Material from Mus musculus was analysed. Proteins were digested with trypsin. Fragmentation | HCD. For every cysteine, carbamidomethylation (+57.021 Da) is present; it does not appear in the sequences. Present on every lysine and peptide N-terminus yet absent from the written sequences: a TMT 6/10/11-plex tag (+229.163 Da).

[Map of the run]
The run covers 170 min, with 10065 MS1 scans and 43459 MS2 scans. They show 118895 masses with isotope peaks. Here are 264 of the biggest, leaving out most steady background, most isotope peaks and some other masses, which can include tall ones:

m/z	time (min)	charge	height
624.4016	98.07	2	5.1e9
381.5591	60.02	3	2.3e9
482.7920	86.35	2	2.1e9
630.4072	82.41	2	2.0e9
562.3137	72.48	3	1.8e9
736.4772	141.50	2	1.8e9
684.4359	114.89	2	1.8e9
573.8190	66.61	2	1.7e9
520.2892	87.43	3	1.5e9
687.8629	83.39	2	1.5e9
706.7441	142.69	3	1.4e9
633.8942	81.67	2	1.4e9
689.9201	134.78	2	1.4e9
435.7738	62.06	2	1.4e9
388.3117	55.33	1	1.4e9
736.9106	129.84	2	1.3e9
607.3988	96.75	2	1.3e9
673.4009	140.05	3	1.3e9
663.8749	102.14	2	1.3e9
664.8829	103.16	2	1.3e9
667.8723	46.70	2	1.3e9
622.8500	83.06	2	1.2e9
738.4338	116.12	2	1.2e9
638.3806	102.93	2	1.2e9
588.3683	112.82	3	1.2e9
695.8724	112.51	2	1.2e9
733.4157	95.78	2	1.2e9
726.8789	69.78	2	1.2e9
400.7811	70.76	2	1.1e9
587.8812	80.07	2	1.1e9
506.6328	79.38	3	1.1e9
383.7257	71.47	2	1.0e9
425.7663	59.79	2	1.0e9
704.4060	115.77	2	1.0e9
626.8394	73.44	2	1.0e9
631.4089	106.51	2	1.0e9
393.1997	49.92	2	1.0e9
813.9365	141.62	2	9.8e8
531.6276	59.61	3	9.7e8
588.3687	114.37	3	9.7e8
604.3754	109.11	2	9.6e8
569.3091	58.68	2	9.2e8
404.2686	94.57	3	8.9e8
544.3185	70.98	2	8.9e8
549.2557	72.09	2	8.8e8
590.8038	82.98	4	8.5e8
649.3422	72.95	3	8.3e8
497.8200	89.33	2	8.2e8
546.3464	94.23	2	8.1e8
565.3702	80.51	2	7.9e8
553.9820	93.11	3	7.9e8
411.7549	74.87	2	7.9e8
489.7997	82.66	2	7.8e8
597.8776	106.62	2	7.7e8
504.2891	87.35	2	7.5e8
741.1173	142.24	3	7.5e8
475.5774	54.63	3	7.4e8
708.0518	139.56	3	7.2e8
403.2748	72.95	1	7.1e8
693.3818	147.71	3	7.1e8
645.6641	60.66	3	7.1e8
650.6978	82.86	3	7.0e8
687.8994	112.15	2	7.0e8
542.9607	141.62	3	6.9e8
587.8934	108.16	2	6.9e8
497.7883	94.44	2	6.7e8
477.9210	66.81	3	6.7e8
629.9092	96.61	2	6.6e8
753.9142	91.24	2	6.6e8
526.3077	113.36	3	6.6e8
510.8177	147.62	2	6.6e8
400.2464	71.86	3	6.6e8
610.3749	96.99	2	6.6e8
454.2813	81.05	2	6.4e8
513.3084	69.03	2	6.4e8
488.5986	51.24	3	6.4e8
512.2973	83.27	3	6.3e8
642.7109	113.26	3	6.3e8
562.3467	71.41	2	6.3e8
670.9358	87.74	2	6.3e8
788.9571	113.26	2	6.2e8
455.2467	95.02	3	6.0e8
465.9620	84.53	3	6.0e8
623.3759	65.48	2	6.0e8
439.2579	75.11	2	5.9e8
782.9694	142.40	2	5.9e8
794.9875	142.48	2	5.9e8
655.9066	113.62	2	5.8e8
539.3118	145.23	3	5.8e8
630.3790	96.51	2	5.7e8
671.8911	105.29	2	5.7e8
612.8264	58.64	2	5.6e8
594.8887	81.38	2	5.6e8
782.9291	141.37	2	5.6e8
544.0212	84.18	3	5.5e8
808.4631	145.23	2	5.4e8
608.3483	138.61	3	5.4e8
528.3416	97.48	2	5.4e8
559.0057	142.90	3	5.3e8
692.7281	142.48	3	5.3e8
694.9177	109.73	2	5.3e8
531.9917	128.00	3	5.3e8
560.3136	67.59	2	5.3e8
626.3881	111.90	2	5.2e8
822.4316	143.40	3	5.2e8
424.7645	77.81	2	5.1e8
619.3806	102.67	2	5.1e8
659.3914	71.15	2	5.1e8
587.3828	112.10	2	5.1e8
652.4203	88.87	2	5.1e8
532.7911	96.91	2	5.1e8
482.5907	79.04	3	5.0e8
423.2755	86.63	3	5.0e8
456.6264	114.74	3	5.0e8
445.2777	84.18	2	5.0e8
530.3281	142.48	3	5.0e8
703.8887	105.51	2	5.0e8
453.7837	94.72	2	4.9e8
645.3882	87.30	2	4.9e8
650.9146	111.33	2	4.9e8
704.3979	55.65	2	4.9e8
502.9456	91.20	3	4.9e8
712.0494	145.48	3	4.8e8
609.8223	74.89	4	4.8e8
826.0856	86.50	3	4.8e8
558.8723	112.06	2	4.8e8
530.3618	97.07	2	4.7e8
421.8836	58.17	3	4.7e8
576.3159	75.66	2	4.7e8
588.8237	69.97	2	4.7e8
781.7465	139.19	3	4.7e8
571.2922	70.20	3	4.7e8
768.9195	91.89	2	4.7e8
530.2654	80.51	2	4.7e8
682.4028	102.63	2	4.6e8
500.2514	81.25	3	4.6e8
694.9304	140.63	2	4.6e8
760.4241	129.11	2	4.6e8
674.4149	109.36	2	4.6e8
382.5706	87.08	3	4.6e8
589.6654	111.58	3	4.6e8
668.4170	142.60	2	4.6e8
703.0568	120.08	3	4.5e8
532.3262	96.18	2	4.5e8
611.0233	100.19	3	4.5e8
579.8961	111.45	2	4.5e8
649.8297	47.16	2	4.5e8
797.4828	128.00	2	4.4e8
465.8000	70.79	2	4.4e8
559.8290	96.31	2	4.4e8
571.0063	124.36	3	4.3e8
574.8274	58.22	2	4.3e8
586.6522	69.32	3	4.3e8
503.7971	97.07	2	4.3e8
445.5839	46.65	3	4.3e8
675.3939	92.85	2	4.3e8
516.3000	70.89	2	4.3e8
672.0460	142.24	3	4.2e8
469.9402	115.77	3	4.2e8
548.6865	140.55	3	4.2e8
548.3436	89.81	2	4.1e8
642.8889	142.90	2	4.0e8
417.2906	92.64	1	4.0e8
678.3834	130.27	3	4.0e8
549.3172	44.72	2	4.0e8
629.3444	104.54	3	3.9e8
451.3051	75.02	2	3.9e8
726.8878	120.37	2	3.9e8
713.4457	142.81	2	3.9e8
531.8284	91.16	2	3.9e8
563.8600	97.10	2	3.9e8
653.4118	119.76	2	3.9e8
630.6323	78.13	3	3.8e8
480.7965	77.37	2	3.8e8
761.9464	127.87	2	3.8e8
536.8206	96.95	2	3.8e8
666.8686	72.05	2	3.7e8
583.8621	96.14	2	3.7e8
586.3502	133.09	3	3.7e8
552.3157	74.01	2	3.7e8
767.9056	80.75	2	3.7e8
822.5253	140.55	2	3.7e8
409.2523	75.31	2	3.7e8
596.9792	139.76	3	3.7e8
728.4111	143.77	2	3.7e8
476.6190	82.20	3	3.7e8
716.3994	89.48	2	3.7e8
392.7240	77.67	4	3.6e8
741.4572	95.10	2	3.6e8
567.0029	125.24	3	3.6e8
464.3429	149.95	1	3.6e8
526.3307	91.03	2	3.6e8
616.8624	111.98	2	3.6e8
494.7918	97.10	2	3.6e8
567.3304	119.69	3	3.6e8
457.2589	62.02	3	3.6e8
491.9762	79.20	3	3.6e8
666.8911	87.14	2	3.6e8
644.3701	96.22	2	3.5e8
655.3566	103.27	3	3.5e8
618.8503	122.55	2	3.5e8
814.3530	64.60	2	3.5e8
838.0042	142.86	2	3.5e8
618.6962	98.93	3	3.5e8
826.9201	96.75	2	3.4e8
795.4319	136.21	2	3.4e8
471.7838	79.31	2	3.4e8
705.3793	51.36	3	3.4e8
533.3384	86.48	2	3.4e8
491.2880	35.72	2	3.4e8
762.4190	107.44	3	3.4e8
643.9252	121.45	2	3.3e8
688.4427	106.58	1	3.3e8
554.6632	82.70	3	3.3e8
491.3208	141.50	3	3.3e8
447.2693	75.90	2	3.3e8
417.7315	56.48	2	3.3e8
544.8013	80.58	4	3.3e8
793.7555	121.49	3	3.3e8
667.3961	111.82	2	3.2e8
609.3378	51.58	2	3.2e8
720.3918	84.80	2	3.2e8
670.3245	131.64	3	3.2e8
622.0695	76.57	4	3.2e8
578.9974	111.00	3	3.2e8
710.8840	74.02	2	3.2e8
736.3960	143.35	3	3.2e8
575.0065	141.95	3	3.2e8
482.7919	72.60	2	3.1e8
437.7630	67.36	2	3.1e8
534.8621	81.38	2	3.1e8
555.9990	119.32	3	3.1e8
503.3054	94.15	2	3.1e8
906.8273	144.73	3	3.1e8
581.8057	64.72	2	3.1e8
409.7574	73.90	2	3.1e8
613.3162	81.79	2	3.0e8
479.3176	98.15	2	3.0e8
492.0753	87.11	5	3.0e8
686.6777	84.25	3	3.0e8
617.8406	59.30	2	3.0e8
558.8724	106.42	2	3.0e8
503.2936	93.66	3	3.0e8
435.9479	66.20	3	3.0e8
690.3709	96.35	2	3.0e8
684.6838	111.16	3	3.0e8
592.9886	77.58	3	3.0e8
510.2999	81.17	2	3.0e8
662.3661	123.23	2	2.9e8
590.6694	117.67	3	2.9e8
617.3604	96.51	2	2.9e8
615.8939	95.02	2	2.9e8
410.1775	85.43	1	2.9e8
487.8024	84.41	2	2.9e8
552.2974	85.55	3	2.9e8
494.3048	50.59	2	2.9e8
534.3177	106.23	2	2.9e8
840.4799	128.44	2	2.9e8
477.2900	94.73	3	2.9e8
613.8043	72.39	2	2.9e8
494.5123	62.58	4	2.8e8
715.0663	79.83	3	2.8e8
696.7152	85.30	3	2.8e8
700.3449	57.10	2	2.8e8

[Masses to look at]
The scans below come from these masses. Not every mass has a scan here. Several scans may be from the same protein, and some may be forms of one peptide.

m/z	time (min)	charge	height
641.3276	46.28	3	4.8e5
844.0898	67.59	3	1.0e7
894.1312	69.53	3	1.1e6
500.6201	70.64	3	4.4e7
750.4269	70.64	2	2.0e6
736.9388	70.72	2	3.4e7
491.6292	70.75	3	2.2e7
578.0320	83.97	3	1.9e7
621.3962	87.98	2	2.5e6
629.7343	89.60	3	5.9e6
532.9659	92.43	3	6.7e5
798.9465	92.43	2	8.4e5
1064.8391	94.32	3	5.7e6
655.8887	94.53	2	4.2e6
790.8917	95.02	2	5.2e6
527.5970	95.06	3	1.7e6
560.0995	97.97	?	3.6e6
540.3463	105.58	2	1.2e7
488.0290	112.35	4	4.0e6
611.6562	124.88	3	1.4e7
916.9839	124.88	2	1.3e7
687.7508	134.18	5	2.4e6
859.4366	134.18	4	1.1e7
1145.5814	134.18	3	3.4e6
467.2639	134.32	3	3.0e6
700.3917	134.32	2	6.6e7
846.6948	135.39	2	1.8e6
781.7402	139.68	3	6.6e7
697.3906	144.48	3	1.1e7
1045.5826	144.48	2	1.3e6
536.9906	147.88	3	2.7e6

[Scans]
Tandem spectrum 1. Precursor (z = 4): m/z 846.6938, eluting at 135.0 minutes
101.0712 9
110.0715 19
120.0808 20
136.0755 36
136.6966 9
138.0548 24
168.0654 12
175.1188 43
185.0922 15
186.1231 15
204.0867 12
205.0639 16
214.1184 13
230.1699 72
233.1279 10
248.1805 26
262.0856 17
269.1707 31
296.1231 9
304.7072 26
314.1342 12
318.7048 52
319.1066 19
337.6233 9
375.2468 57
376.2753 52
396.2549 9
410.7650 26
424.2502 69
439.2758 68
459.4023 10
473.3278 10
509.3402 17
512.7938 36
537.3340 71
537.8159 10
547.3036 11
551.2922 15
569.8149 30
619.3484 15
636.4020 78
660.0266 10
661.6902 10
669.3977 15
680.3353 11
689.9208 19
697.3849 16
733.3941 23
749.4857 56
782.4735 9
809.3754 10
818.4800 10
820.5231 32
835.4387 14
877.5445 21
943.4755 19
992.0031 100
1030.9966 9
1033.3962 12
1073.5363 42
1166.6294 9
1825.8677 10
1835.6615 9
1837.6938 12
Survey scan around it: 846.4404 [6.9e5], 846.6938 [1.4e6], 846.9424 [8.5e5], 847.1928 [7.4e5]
What it could be:
* GHIVLAGM(+15.99)NVYPSEFENIKEEYNVR with an M+1 precursor	99%
Source protein: Protein disulfide-isomerase A5 (Pdia5, Q921X9)
Ion assignments: 110.0715: immonium H, 120.0808: immonium F, 136.0755: immonium Y, 175.1188: y1, 185.0922: PS internal, 186.1231: NV-CO internal, 205.0639: GM(+15.99) internal, 214.1184: NV internal, 230.1699: cleaved tag, 262.0856: M(+15.99)N internal, 269.1707: b3 2+, 296.1231: PSE-H2O internal, 314.1342: PSE internal, 318.7048: b4 2+, 319.1066: GM(+15.99)N internal, 375.2468: b5 2+, 396.2549: a2, 410.7650: b6 2+, 424.2502: b2, 439.2758: b7 2+, 509.3402: a3, 512.7938: b8 2+, 537.3340: b3, 551.2922: y4, 569.8149: b9 2+, 619.3484: b10 2+, 636.4020: b4, 680.3353: y5, 697.3849: y9 2+, 749.4857: b5, 809.3754: y6, 820.5231: b6, 835.4387: y11 2+, 877.5445: b7, 943.4755: y13 2+, 992.0031: y14 2+, 1073.5363: y15 2+, 1166.6294: y7

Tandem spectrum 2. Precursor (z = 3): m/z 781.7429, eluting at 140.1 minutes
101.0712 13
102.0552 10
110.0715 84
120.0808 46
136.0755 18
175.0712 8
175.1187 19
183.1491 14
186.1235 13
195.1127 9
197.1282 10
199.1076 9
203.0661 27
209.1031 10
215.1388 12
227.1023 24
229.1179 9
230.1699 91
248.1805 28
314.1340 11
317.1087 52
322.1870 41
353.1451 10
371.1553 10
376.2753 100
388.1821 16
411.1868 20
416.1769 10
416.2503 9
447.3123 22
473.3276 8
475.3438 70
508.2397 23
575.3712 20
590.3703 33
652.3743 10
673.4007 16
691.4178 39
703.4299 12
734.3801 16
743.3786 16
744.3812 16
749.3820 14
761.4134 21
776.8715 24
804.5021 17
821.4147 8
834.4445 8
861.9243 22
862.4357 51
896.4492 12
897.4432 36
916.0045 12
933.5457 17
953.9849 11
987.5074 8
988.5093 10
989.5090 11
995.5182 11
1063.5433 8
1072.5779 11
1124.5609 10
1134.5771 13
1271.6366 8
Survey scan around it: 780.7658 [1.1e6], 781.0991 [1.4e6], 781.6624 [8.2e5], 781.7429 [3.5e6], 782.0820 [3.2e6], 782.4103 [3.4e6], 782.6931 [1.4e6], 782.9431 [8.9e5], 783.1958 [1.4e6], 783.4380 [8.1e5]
What it could be:
* WFNGQPIHAELSPVTDFR	99%
Source protein: Splicing factor U2AF 35 kDa subunit (U2af1, Q9D883)
Ion assignments: 101.0712: immonium Q, 102.0552: immonium E, 110.0715: immonium H, 120.0808: immonium F, 175.1187: y1, 230.1699: cleaved tag, 322.1870: y2, 416.2503: b1, 734.3801: b4, 821.4147: y7, 834.4445: a5, 862.4357: b5, 1063.5433: y9, 1072.5779: b7, 1134.5771: y10, 1271.6366: y11

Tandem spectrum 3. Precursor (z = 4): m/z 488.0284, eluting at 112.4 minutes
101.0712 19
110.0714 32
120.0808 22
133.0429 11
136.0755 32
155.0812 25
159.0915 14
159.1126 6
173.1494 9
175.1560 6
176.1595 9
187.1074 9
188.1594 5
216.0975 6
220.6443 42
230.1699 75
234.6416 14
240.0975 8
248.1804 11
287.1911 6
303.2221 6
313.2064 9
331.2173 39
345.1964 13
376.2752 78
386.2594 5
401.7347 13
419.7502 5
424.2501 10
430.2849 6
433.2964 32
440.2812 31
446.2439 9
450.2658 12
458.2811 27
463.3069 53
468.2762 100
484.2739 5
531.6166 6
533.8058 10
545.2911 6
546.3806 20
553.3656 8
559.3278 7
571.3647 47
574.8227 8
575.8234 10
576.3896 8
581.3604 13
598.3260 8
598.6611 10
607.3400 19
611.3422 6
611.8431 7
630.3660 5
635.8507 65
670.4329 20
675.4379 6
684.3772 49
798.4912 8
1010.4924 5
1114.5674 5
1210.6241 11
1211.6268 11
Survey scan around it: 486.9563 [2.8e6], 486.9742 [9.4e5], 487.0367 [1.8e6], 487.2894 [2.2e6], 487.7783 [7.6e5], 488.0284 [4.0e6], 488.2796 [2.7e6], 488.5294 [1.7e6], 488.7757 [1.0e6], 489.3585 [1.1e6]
What it could be:
* DLLVQQASQCLSK with an M+1 precursor	98%
Source protein: Heterogeneous nuclear ribonucleoprotein U-like protein 2 (Hnrnpul2, Q00PI9)
Ion assignments: 101.0712: immonium Q, 133.0429: immonium C(cam), 230.1699: cleaved tag, 345.1964: b1, 376.2752: y1, 430.2849: a2, 458.2811: b2, 463.3069: y2, 571.3647: b3, 576.3896: y3, 670.4329: b4, 798.4912: b5

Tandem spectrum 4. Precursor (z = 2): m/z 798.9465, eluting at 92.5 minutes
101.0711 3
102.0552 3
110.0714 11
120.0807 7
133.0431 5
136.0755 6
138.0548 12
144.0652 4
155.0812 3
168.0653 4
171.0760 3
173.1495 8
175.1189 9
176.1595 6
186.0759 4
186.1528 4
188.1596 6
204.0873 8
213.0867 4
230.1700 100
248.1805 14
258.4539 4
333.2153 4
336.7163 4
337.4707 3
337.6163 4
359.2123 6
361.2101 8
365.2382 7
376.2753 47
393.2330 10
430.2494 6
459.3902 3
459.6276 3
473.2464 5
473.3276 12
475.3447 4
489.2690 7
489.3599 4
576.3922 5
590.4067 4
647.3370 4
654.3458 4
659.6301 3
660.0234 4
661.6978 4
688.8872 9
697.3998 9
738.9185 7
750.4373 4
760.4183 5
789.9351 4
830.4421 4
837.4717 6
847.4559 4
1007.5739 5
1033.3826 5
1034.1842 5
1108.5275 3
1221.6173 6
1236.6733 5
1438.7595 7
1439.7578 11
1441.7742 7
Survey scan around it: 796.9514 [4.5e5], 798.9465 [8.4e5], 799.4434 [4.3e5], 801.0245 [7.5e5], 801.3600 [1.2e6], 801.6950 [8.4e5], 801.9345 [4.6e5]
What it could be:
* MQTGLSCTLK	99%
Source protein: Nibrin (Nbn, Q9R207)
Ion assignments: 101.0711: immonium Q, 133.0431: immonium C(cam), 230.1700: cleaved tag, 333.2153: a1, 361.2101: b1, 376.2753: y1, 489.2690: b2, 489.3599: y2, 590.4067: y3, 647.3370: b4, 750.4373: y4, 760.4183: b5, 789.9351: parent-H2O 2+, 837.4717: y5, 847.4559: b6, 1007.5739: y7, 1108.5275: b8, 1221.6173: b9, 1236.6733: y9

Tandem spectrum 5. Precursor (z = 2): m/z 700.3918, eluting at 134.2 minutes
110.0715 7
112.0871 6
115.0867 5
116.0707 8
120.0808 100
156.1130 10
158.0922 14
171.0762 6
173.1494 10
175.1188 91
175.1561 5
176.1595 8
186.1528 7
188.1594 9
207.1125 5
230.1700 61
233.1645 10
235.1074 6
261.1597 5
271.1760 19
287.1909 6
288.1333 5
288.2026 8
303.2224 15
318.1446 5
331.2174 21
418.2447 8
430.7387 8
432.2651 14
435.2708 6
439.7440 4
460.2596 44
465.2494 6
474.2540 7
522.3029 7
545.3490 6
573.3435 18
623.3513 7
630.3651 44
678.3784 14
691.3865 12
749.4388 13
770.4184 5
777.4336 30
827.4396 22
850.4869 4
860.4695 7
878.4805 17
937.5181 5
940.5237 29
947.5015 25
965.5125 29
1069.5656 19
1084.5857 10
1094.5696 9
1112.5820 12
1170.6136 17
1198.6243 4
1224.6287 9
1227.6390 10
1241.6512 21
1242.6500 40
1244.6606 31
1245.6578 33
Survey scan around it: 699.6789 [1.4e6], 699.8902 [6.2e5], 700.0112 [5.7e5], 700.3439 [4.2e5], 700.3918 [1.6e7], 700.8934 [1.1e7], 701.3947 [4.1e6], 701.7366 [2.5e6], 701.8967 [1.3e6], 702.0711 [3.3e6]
What it could be:
* TELGFTSFIR	99%
Source protein: Protein disulfide-isomerase A5 (Pdia5, Q921X9)
Ion assignments: 112.0871: immonium R-NH3, 120.0808: immonium F, 158.0922: y1-NH3, 175.1188: y1, 207.1125: SF-CO internal, 230.1700: cleaved tag, 233.1645: FI-CO internal, 235.1074: SF internal, 261.1597: FI internal, 271.1760: y2-NH3, 288.2026: y2, 303.2224: a1, 331.2174: b1, 418.2447: y3-NH3, 432.2651: a2, 435.2708: y3, 460.2596: b2, 522.3029: y4, 545.3490: a3, 573.3435: b3, 623.3513: y5, 630.3651: b4, 691.3865: parent-H2O 2+, 749.4388: a5, 770.4184: y6, 777.4336: b5, 827.4396: y7, 850.4869: a6, 860.4695: b6-H2O, 878.4805: b6, 937.5181: a7, 940.5237: y8, 947.5015: b7-H2O, 965.5125: b7, 1069.5656: y9, 1084.5857: a8, 1094.5696: b8-H2O, 1112.5820: b8

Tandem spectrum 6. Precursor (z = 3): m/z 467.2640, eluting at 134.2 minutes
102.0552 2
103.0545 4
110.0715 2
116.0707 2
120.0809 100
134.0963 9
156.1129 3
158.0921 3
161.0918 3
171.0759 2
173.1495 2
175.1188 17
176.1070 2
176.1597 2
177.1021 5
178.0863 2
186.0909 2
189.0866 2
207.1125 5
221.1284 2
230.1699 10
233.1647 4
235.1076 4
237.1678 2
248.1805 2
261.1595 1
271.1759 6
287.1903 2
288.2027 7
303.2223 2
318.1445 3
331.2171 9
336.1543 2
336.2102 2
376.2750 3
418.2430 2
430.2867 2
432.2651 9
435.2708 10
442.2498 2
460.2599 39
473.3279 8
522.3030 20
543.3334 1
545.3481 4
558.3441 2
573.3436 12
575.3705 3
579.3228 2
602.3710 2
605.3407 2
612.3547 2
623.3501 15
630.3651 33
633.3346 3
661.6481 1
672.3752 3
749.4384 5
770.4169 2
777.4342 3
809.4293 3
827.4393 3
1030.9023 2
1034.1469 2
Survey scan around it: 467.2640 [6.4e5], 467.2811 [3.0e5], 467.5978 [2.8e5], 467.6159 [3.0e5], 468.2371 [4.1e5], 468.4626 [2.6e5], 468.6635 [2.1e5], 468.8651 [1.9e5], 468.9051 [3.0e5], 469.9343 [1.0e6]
The same neutral mass as scan 5, in a different charge state and at about the same time. Shared peaks include that scan's b5, y1, y2, y3, y4, y5, y6 and y7.
What it could be:
* TELGFTSFIR	99%
Source protein: Protein disulfide-isomerase A5 (Pdia5, Q921X9)
Ion assignments: 102.0552: immonium E, 120.0809: immonium F, 158.0921: y1-NH3, 161.0918: TS-CO internal, 171.0759: TS-H2O internal, 175.1188: y1, 189.0866: TS internal, 207.1125: SF-CO internal, 230.1699: cleaved tag, 233.1647: FI-CO internal, 235.1076: SF internal, 261.1595: FI internal, 271.1759: y2-NH3, 288.2027: y2, 303.2223: a1, 318.1445: FTS-H2O internal, 331.2171: b1, 336.1543: FTS internal, 418.2430: y3-NH3, 432.2651: a2, 435.2708: y3, 442.2498: b2-H2O, 460.2599: b2, 522.3030: y4, 545.3481: a3, 573.3436: b3, 602.3710: a4, 605.3407: y5-H2O, 612.3547: b4-H2O, 623.3501: y5, 630.3651: b4, 749.4384: a5, 770.4169: y6, 777.4342: b5, 809.4293: y7-H2O, 827.4393: y7

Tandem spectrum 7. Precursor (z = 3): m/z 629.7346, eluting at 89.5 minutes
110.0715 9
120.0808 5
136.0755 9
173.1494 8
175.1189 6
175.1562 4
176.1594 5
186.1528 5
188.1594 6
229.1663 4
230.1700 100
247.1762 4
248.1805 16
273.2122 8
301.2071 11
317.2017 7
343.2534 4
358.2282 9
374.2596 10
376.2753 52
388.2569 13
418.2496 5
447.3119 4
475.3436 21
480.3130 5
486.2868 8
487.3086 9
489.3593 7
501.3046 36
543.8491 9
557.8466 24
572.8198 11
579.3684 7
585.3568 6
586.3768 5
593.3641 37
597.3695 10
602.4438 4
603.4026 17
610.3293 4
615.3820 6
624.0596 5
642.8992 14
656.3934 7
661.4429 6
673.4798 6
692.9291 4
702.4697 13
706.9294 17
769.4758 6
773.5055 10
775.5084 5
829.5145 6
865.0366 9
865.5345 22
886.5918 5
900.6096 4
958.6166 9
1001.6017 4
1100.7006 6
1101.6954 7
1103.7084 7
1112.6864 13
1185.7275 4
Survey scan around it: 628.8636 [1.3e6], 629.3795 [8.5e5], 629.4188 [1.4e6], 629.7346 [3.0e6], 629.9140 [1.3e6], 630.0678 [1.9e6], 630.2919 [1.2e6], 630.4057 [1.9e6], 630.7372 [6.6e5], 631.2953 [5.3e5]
What it could be:
* STKPELAVQVK	99%
Source protein: Nibrin (Nbn, Q9R207)
Ion assignments: 230.1700: cleaved tag, 317.2017: b1, 376.2753: y1, 388.2569: b3 2+, 418.2496: b2, 475.3436: y2, 501.3046: b5 2+, 557.8466: b6 2+, 586.3768: y3-NH3, 593.3641: b7 2+, 603.4026: y3, 624.0596: parent-NH3 3+, 642.8992: b8 2+, 702.4697: y4, 706.9294: b9 2+, 773.5055: y5, 775.5084: b3, 886.5918: y6, 1001.6017: b5, 1112.6864: y8, 1185.7275: b7

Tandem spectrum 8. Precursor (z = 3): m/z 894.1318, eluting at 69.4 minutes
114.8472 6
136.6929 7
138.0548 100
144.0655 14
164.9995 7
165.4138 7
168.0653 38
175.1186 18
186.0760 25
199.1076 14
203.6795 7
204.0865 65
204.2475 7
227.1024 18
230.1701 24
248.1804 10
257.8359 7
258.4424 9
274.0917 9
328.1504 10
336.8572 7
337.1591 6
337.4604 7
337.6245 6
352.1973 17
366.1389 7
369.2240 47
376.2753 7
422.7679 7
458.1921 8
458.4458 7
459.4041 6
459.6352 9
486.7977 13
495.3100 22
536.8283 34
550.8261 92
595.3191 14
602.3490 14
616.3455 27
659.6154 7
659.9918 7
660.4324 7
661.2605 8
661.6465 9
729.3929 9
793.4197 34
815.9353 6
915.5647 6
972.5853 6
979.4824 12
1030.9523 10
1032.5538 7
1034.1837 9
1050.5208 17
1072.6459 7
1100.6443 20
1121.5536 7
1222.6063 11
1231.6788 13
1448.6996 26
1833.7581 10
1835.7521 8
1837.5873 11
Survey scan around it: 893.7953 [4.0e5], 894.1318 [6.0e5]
What it could be:
* KEQAGQMPETAAGEPTPEPPR with an M+1 precursor	99%
Source protein: Eukaryotic translation initiation factor 4 gamma 3 (Eif4g3, Q80XI3)
Ion assignments: 175.1186: y1, 230.1701: cleaved tag, 328.1504: PET internal, 352.1973: y3-NH3, 369.2240: y3, 422.7679: b3 2+, 486.7977: b5 2+, 550.8261: b6 2+, 595.3191: y5, 616.3455: b7 2+, 729.3929: b9 2+, 793.4197: y7, 915.5647: b4, 972.5853: b5, 979.4824: y9, 1050.5208: y10, 1072.6459: a6, 1100.6443: b6, 1121.5536: y11, 1222.6063: y12, 1231.6788: b7, 1448.6996: y14

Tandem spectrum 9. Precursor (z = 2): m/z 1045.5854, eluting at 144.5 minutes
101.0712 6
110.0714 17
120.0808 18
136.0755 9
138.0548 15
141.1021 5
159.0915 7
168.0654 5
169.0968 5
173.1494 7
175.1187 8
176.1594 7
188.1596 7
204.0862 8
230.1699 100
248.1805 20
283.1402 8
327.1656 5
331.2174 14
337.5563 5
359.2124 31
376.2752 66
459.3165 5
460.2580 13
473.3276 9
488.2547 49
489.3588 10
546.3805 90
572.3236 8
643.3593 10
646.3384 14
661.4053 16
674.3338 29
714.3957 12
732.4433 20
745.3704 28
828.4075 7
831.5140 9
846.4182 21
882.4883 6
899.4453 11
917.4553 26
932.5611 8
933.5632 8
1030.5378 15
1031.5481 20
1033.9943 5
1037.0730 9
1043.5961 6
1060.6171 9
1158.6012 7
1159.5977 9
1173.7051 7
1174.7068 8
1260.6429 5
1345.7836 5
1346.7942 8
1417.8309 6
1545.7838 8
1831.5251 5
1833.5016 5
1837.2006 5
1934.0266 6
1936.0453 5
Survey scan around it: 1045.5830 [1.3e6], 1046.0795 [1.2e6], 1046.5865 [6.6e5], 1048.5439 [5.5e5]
What it could be:
* EEWATAIQTVADGLK	90%
Source protein: RAC-alpha serine/threonine-protein kinase (Akt1, P31750)
Ion assignments: 101.0712: immonium Q, 159.0915: immonium W, 230.1699: cleaved tag, 331.2174: a1, 359.2124: b1, 376.2752: y1, 460.2580: a2, 488.2547: b2, 489.3588: y2, 546.3805: y3, 646.3384: a3, 661.4053: y4, 674.3338: b3, 732.4433: y5, 745.3704: b4, 828.4075: b5-H2O, 831.5140: y6, 846.4182: b5, 899.4453: b6-H2O, 917.4553: b6, 932.5611: y7, 933.5632: y7 M+1, 1030.5378: b7, 1031.5481: b7 M+1, 1037.0730: parent-NH3 2+, 1043.5961: y8-NH3, 1060.6171: y8, 1158.6012: b8, 1159.5977: b8 M+1, 1173.7051: y9, 1174.7068: y9 M+1, 1345.7836: y11

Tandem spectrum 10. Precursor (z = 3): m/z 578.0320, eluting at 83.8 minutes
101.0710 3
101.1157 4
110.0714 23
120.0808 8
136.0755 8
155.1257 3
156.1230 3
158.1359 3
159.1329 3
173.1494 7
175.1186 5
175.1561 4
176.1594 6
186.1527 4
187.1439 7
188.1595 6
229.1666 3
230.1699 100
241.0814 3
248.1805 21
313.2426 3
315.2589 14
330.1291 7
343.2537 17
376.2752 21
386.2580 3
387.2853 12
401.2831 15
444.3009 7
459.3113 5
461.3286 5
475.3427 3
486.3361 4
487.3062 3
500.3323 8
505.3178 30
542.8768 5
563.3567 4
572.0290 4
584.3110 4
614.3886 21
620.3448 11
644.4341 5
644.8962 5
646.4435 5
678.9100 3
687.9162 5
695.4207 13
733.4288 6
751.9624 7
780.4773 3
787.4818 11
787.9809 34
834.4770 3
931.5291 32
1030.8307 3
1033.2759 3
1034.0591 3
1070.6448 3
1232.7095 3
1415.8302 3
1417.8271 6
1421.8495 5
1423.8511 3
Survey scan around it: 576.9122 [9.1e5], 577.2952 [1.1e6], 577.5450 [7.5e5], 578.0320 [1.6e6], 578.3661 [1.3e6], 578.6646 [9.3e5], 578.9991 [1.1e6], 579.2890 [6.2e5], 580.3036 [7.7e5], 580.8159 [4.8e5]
What it could be:
* ITKPTIDEK	99%
Source protein: Eukaryotic translation initiation factor 4 gamma 3 (Eif4g3, Q80XI3)
Ion assignments: 230.1699: cleaved tag, 315.2589: a1, 343.2537: b1, 376.2752: y1, 401.2831: b3 2+, 444.3009: b2, 487.3062: y2-H2O, 500.3323: b5 2+, 505.3178: y2, 572.0290: parent-H2O 3+, 614.3886: b7 2+, 620.3448: y3, 644.8962: y7 2+, 678.9100: b8 2+, 695.4207: y8 2+, 733.4288: y4, 834.4770: y5, 931.5291: y6

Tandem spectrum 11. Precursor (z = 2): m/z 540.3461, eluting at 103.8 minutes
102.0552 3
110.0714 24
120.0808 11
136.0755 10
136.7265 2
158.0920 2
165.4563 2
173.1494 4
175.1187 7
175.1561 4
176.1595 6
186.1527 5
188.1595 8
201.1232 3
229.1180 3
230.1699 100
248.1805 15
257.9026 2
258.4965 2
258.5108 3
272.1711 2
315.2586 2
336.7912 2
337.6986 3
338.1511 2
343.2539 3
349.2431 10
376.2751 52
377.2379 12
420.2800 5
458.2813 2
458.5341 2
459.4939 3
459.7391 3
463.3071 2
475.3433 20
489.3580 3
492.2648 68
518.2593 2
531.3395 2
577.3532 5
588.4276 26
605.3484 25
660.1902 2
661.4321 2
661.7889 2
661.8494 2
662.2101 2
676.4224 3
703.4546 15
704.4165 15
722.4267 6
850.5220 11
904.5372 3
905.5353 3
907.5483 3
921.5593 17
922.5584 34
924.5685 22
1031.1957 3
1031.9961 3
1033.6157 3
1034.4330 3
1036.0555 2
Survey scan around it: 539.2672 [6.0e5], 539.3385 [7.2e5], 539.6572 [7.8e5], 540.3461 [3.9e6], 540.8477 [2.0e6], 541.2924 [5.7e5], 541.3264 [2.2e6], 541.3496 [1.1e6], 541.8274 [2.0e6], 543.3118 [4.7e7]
What it could be: not identified

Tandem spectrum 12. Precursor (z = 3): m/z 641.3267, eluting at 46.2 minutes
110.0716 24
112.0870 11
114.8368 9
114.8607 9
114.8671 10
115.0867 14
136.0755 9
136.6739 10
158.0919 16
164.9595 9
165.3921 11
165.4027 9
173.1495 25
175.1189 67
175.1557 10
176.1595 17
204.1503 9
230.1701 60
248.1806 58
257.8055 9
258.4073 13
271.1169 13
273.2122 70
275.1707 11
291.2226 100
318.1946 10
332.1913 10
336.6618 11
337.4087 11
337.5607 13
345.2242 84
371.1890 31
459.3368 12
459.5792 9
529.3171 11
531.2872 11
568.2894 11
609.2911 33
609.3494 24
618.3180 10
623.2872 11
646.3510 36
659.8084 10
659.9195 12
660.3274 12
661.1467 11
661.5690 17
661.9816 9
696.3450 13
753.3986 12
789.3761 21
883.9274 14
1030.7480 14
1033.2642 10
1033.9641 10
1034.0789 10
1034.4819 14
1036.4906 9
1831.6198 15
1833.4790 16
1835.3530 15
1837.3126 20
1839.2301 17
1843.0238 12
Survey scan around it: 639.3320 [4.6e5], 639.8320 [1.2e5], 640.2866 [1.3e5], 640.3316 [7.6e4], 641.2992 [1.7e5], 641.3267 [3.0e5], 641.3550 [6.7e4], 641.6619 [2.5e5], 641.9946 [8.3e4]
What it could be:
* YRNPQNSSQSADGLR	99%
Source protein: Splicing factor U2AF 35 kDa subunit (U2af1, Q9D883)
Ion assignments: 112.0870: immonium R-NH3, 136.0755: immonium Y, 158.0919: y1-NH3, 175.1189: y1, 230.1701: cleaved tag, 275.1707: b2 2+, 332.1913: b3 2+, 345.2242: y3, 531.2872: y5, 618.3180: y6, 646.3510: b3-NH3, 696.3450: b10 2+, 789.3761: b12 2+, 1034.4819: y10

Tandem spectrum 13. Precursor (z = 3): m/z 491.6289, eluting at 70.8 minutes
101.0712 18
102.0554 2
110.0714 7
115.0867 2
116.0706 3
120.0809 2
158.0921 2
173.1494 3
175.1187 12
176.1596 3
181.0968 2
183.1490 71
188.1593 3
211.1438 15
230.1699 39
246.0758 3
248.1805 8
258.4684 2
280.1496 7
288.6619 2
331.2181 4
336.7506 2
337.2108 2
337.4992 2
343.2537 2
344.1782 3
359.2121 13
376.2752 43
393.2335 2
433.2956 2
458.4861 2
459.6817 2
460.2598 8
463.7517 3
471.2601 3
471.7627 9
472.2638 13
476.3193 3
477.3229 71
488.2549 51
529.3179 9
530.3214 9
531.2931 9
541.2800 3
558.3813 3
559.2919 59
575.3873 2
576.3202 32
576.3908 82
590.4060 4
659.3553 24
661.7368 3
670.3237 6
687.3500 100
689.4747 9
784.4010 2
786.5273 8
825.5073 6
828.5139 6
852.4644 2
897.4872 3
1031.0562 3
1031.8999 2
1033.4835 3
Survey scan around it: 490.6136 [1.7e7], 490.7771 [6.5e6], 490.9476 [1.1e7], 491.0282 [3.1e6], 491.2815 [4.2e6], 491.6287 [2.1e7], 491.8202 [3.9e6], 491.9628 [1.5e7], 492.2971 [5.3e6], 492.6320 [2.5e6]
What it could be:
* EEAQPIVTK	99%
Source protein: Heterogeneous nuclear ribonucleoprotein U-like protein 2 (Hnrnpul2, Q00PI9)
Ion assignments: 101.0712: immonium Q, 102.0554: immonium E, 183.1490: PI-CO internal, 211.1438: PI internal, 230.1699: cleaved tag, 331.2181: a1, 359.2121: b1, 376.2752: y1, 460.2598: a2, 477.3229: y2, 488.2549: b2, 531.2931: a3, 541.2800: b3-H2O, 558.3813: y3-H2O, 559.2919: b3, 576.3908: y3, 659.3553: a4, 670.3237: b4-NH3, 687.3500: b4, 689.4747: y4, 784.4010: b5, 786.5273: y5, 897.4872: b6

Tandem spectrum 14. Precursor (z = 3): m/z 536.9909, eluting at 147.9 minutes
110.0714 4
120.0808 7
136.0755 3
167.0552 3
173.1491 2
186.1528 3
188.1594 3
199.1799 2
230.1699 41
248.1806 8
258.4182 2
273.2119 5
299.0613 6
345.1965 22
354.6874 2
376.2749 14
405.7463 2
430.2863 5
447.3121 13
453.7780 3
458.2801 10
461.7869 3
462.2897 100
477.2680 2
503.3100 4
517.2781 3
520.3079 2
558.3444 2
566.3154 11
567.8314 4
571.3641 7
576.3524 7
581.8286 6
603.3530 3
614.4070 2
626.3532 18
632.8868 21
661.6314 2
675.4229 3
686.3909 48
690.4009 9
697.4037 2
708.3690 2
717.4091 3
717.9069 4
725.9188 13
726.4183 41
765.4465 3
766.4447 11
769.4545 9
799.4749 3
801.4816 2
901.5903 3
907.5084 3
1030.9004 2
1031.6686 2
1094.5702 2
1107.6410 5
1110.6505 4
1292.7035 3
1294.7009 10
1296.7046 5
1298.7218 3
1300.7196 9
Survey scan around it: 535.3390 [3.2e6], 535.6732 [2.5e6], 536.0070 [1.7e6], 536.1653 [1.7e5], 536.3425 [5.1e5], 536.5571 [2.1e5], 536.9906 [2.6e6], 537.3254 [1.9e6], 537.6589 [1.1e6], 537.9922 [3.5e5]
What it could be:
* DLLDLLVEAK + a sodium ion in place of a proton (+21.982 Da) (site open)	90%
Source protein: ATP-dependent RNA helicase DDX3X (Ddx3x, Q62167) (or a close relative)
Ion assignments: 230.1699: cleaved tag, 345.1965: b1, 376.2749: y1, 405.7463: y5 2+, 430.2863: a2, 447.3121: y2, 453.7780: y6-NH3 2+, 458.2801: b2, 462.2897: y6 2+, 477.2680: LLVE(+21.98) internal, 567.8314: y8-NH3 2+, 571.3641: b3, 632.8868: y9 2+, 686.3909: b4, 697.4037: y4, 799.4749: b5

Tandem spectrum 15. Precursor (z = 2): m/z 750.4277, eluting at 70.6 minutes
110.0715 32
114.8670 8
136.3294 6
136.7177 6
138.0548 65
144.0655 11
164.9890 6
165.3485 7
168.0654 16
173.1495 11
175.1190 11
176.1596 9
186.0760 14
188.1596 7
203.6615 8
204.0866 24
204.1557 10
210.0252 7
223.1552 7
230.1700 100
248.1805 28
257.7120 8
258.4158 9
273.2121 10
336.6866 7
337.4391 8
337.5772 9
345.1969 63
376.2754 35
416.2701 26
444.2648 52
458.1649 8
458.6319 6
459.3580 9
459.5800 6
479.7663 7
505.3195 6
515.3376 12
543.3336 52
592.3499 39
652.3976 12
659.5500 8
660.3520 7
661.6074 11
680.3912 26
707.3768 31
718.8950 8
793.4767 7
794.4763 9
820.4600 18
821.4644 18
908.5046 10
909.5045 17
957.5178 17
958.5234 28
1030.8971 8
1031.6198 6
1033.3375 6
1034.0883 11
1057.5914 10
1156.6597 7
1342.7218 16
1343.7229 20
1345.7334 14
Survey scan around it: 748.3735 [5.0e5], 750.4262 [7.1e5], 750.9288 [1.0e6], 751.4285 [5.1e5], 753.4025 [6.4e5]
What it could be:
* DVVHIDSEK	99%
Source protein: Protein disulfide-isomerase A5 (Pdia5, Q921X9)
Ion assignments: 110.0715: immonium H, 230.1700: cleaved tag, 345.1969: b1, 376.2754: y1, 416.2701: a2, 444.2648: b2, 505.3195: y2, 515.3376: a3, 543.3336: b3, 592.3499: y3, 652.3976: a4, 680.3912: b4, 707.3768: y4, 793.4767: b5, 820.4600: y5, 821.4644: y5 M+1, 908.5046: b6, 957.5178: y6

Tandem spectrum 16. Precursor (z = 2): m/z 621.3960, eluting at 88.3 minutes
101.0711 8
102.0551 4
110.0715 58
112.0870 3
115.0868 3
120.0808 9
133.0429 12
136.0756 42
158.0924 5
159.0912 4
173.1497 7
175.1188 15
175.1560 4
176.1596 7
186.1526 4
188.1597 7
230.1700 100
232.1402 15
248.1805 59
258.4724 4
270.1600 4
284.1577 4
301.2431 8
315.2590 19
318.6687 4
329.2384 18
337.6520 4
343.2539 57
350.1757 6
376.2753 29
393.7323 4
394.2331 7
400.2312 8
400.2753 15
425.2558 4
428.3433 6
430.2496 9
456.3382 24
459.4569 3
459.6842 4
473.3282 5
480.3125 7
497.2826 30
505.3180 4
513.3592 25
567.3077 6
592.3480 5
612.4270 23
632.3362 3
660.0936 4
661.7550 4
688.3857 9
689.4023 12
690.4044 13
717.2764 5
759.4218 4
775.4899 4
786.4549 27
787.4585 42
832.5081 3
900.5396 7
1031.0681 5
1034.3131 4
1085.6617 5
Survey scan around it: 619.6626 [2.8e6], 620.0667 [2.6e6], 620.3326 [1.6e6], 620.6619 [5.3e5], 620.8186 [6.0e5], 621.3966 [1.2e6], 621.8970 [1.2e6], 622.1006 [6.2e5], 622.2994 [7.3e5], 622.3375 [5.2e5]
What it could be:
* LLPPSEK	85%
* anything else	15%
Source protein: Heterogeneous nuclear ribonucleoprotein U-like protein 2 (Hnrnpul2, Q00PI9)
Ion assignments: 102.0551: immonium E, 230.1700: cleaved tag, 315.2590: a1, 343.2539: b1, 376.2753: y1, 393.7323: y5 2+, 428.3433: a2, 456.3382: b2, 505.3180: y2, 592.3480: y3, 689.4023: y4, 786.4549: y5

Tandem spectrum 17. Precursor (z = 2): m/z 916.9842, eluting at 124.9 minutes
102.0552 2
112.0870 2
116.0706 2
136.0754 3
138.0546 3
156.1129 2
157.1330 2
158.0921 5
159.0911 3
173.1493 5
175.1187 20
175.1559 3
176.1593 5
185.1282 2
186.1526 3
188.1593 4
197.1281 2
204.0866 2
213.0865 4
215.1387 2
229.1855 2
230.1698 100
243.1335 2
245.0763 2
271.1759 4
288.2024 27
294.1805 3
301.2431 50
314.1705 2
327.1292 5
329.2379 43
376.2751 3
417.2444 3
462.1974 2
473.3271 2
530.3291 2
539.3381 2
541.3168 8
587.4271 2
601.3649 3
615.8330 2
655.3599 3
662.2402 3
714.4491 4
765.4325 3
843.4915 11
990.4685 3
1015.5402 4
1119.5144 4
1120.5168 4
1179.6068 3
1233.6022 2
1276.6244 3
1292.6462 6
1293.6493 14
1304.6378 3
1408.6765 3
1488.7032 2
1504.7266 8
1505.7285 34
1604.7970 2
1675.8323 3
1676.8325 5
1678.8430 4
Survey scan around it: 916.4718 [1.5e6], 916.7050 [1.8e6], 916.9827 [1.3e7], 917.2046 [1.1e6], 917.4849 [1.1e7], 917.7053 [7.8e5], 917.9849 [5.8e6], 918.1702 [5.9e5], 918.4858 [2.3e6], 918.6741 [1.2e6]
What it could be:
* VPDNYGDEIAIELR	99%
Source protein: Regulator of nonsense transcripts 1 (Upf1, Q9EPU0)
Ion assignments: 102.0552: immonium E, 112.0870: immonium R-NH3, 136.0754: immonium Y, 157.1330: IA-CO internal, 158.0921: y1-NH3, 175.1187: y1, 185.1282: IA internal, 213.0865: PD internal, 215.1387: EI-CO internal, 230.1698: cleaved tag, 243.1335: EI internal, 245.0763: DE internal, 271.1759: y2-NH3, 288.2024: y2, 301.2431: a1, 314.1705: EIA internal, 327.1292: PDN internal, 329.2379: b1, 417.2444: y3, 530.3291: y4, 541.3168: b3, 601.3649: y5, 655.3599: b4, 662.2402: PDNYGD internal, 714.4491: y6, 843.4915: y7, 990.4685: b7, 1015.5402: y9, 1119.5144: b8, 1120.5168: b8 M+1, 1292.6462: y11, 1504.7266: y13

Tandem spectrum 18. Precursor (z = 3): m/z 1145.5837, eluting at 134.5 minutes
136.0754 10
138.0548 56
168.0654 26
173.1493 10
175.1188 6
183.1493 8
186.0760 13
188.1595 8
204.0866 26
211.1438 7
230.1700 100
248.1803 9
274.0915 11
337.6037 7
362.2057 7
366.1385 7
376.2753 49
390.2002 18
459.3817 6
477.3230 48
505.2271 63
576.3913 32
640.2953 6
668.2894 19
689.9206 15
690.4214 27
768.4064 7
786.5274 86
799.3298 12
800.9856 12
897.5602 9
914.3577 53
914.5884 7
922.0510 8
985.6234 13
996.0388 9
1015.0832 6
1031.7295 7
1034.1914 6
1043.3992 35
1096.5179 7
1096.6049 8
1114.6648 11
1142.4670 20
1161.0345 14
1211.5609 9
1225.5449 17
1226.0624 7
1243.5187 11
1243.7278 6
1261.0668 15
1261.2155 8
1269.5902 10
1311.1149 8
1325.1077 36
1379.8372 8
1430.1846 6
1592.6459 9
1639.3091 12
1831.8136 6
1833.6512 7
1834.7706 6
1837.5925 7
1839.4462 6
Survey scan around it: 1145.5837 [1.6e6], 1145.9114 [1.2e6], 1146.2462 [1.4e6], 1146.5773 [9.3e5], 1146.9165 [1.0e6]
Against scan 13, the neutral mass is about 1961.86 Da heavier. The peaks in common include that scan's y1, y2, y3 and y5.
What it could be:
* CDYMDEVTYGELEKEEAQPIVTK	99%
Source protein: Heterogeneous nuclear ribonucleoprotein U-like protein 2 (Hnrnpul2, Q00PI9)
Ion assignments: 136.0754: immonium Y, 183.1493: PI-CO internal, 211.1438: PI internal, 230.1700: cleaved tag, 362.2057: a1, 376.2753: y1, 390.2002: b1, 477.3230: y2, 505.2271: b2, 576.3913: y3, 640.2953: a3, 668.2894: b3, 786.5274: y5, 799.3298: b4, 800.9856: y10 2+, 897.5602: y6-NH3, 914.3577: b5, 914.5884: y6, 922.0510: y12 2+, 985.6234: y7, 1015.0832: y14 2+, 1043.3992: b6, 1096.5179: b14 2+, 1096.6049: y15 2+, 1114.6648: y8, 1142.4670: b7, 1161.0345: b15 2+, 1243.5187: b8, 1261.0668: b17 2+, 1325.1077: b18 2+, 1430.1846: b20 2+, 1592.6459: b11, 1834.7706: b13

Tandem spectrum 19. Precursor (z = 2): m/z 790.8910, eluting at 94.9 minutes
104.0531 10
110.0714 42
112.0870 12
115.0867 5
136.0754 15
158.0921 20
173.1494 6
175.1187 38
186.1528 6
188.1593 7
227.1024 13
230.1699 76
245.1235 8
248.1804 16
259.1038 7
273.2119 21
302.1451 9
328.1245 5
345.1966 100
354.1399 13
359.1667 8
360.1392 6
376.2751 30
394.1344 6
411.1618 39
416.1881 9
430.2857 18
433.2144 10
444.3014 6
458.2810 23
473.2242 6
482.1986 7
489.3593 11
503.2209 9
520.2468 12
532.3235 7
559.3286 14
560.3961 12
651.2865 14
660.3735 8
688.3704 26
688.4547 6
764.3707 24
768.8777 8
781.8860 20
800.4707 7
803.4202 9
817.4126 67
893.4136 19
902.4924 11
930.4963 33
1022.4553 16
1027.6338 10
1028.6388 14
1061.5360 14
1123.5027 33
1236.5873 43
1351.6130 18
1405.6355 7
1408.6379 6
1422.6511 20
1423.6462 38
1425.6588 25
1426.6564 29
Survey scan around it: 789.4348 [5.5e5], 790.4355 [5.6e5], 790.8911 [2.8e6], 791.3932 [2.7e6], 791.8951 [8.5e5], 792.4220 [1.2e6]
What it could be:
* DITEEIMSGGGSR	99%
Source protein: Eukaryotic translation initiation factor 4 gamma 3 (Eif4g3, Q80XI3)
Ion assignments: 104.0531: immonium M, 112.0870: immonium R-NH3, 158.0921: y1-NH3, 175.1187: y1, 230.1699: cleaved tag, 245.1235: y2-NH3, 259.1038: SGGG internal, 302.1451: y3-NH3, 345.1966: b1, 359.1667: y4-NH3, 360.1392: TEE internal, 416.1881: y5-NH3, 430.2857: a2, 433.2144: y5, 458.2810: b2, 473.2242: ITEE internal, 503.2209: y6-NH3, 520.2468: y6, 559.3286: b3, 651.2865: y7, 660.3735: a4, 688.3704: b4, 764.3707: y8, 781.8860: parent-H2O 2+, 817.4126: b5, 893.4136: y9, 930.4963: b6, 1022.4553: y10, 1061.5360: b7, 1123.5027: y11, 1236.5873: y12

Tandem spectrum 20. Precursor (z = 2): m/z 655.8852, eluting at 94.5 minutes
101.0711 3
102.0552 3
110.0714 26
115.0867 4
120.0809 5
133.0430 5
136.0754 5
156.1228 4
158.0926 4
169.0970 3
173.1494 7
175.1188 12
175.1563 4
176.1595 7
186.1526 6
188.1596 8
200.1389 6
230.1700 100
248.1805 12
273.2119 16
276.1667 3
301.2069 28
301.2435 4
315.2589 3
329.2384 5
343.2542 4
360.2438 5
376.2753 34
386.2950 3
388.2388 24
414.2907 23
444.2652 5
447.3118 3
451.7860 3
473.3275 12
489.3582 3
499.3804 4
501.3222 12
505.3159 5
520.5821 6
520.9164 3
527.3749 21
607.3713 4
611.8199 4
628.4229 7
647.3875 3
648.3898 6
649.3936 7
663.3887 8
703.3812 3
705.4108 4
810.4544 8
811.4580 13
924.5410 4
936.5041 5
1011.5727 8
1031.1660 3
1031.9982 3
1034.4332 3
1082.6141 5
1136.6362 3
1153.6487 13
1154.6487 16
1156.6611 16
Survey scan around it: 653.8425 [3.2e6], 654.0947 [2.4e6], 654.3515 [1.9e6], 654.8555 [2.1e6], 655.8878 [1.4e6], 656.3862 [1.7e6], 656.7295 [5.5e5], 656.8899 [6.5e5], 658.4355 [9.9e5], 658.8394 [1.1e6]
What it could be:
* ASIFGTEK	90%
Source protein: Splicing factor U2AF 35 kDa subunit (U2af1, Q9D883) (or a close relative)
Ion assignments: 102.0552: immonium E, 120.0809: immonium F, 230.1700: cleaved tag, 273.2119: a1, 301.2069: b1, 360.2438: a2, 376.2753: y1, 388.2388: b2, 473.3275: a3, 501.3222: b3, 505.3159: y2, 648.3898: b4, 663.3887: y4, 705.4108: b5, 810.4544: y5

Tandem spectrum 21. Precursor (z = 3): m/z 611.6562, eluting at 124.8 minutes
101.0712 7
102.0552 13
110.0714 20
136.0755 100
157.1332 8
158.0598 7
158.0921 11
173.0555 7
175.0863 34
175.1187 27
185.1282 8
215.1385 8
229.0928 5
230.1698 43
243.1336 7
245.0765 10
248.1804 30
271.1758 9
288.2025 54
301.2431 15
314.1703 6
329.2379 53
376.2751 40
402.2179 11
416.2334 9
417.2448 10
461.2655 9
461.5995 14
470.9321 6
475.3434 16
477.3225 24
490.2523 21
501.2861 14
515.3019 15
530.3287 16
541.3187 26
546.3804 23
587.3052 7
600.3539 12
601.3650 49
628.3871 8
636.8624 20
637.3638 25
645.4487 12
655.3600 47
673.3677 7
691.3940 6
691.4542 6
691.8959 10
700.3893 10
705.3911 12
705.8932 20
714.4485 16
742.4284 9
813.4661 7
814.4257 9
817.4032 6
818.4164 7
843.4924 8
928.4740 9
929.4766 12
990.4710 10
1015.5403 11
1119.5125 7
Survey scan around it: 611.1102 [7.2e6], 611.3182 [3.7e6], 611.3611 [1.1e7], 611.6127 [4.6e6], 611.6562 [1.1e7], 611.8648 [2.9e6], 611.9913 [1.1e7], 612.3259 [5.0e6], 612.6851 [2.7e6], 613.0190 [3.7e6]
Same neutral mass as scan 17, at another charge and at about the same time. Shared peaks include scan 17's y1, y2, y3, y4, y5, y6, y7 and y9.
What it could be:
* VPDNYGDEIAIELR	99%
Source protein: Regulator of nonsense transcripts 1 (Upf1, Q9EPU0)
Ion assignments: 102.0552: immonium E, 136.0755: immonium Y, 157.1332: IA-CO internal, 158.0921: y1-NH3, 173.0555: GD internal, 175.1187: y1, 185.1282: IA internal, 215.1385: EI-CO internal, 230.1698: cleaved tag, 243.1336: EI internal, 245.0765: DE internal, 271.1758: y2-NH3, 288.2025: y2, 301.2431: a1, 314.1703: EIA internal, 329.2379: b1, 417.2448: y3, 530.3287: y4, 541.3187: b3, 601.3650: y5, 655.3600: b4, 714.4485: y6, 818.4164: b5, 843.4924: y7, 990.4710: b7, 1015.5403: y9, 1119.5125: b8

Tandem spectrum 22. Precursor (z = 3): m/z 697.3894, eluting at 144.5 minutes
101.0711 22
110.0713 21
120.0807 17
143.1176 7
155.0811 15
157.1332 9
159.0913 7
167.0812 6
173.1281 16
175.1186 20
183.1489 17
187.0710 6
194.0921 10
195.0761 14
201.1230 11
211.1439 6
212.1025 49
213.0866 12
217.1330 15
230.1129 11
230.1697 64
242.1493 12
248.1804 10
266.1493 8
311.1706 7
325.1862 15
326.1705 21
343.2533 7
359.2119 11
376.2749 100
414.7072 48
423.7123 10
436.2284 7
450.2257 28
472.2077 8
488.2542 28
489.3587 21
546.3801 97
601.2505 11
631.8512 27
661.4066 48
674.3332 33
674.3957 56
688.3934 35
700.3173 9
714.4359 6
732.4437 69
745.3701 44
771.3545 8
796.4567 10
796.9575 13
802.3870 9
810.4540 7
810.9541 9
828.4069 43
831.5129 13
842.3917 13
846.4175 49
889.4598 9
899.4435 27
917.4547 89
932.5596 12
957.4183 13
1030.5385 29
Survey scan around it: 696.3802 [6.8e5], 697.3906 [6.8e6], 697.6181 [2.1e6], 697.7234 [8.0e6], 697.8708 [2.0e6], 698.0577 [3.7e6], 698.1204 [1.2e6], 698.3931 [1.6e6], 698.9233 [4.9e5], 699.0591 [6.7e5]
Same neutral mass as scan 9, at another charge and at about the same time. The peaks in common include scan 9's b7, y1, y2, y3, y4, y5, y6 and y7.
What it could be:
* EEWATAIQTVADGLK	99%
Source protein: RAC-alpha serine/threonine-protein kinase (Akt1, P31750)
Ion assignments: 101.0711: immonium Q, 159.0913: immonium W, 173.1281: TV-CO internal, 187.0710: AD internal, 201.1230: TV internal, 212.1025: QT-H2O internal, 230.1129: QT internal, 230.1697: cleaved tag, 242.1493: IQ internal, 359.2119: b1, 376.2749: y1, 488.2542: b2, 489.3587: y2, 546.3801: y3, 661.4066: y4, 674.3332: b3, 714.4359: y5-H2O, 732.4437: y5, 745.3701: b4, 828.4069: b5-H2O, 831.5129: y6, 846.4175: b5, 889.4598: a6, 899.4435: b6-H2O, 917.4547: b6, 932.5596: y7, 1030.5385: b7

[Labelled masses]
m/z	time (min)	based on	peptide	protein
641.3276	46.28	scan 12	YRNPQNSSQSADGLR	U2af1
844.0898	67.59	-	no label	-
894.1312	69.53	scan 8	KEQAGQMPETAAGEPTPEPPR with an M+1 precursor	Eif4g3
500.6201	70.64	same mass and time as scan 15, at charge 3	DVVHIDSEK	Pdia5
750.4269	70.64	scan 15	DVVHIDSEK	Pdia5
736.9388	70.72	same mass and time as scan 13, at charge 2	EEAQPIVTK	Hnrnpul2
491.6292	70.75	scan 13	EEAQPIVTK	Hnrnpul2
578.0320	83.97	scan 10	ITKPTIDEK	Eif4g3
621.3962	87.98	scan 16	LLPPSEK	Hnrnpul2
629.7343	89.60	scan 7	STKPELAVQVK	Nbn
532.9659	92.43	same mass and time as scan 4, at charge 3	MQTGLSCTLK	Nbn
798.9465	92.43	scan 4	MQTGLSCTLK	Nbn
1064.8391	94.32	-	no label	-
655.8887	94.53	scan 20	ASIFGTEK	U2af1 (or a close relative)
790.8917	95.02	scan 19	DITEEIMSGGGSR	Eif4g3
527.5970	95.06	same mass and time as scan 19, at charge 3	DITEEIMSGGGSR	Eif4g3
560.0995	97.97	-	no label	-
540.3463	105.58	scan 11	no label	-
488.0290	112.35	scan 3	DLLVQQASQCLSK with an M+1 precursor	Hnrnpul2
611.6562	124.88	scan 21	VPDNYGDEIAIELR	Upf1
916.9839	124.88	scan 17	VPDNYGDEIAIELR	Upf1
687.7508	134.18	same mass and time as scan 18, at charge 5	CDYMDEVTYGELEKEEAQPIVTK	Hnrnpul2
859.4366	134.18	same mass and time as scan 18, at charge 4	CDYMDEVTYGELEKEEAQPIVTK	Hnrnpul2
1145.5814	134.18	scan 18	CDYMDEVTYGELEKEEAQPIVTK	Hnrnpul2
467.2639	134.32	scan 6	TELGFTSFIR	Pdia5
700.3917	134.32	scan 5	TELGFTSFIR	Pdia5
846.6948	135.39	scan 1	GHIVLAGM(+15.99)NVYPSEFENIKEEYNVR with an M+1 precursor	Pdia5
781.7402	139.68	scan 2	WFNGQPIHAELSPVTDFR	U2af1
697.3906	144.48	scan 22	EEWATAIQTVADGLK	Akt1
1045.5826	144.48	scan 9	EEWATAIQTVADGLK	Akt1
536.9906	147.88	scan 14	DLLDLLVEAK, carrying a sodium ion in place of a proton (+21.982 Da) at an undetermined site	Ddx3x (or a close relative)

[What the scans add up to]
- Scans 1, 5, 6 and 15: 3 peptides of Protein disulfide-isomerase A5 (Pdia5, Q921X9). These scans cover residues 150-158, 199-223 and 491-500 of its 517 residues.
- Scans 2, 12 and 20: 3 peptides of Splicing factor U2AF 35 kDa subunit (U2af1, Q9D883). These scans cover residues 6-13, 52-66 and 134-151 of its 239 residues. 1 of the peptides could also come from a close relative.
- Scans 3, 13, 16 and 18: 4 peptides of Heterogeneous nuclear ribonucleoprotein U-like protein 2 (Hnrnpul2, Q00PI9). These scans cover residues 507-519, 600-622 and 630-636 of its 745 residues.
- Scans 4 and 7: 2 peptides of Nibrin (Nbn, Q9R207). These scans cover residues 83-92 and 567-577 of its 751 residues.
- Scans 8, 10 and 19: 3 peptides of Eukaryotic translation initiation factor 4 gamma 3 (Eif4g3, Q80XI3). These scans cover residues 153-165, 244-264 and 1050-1058 of its 1579 residues.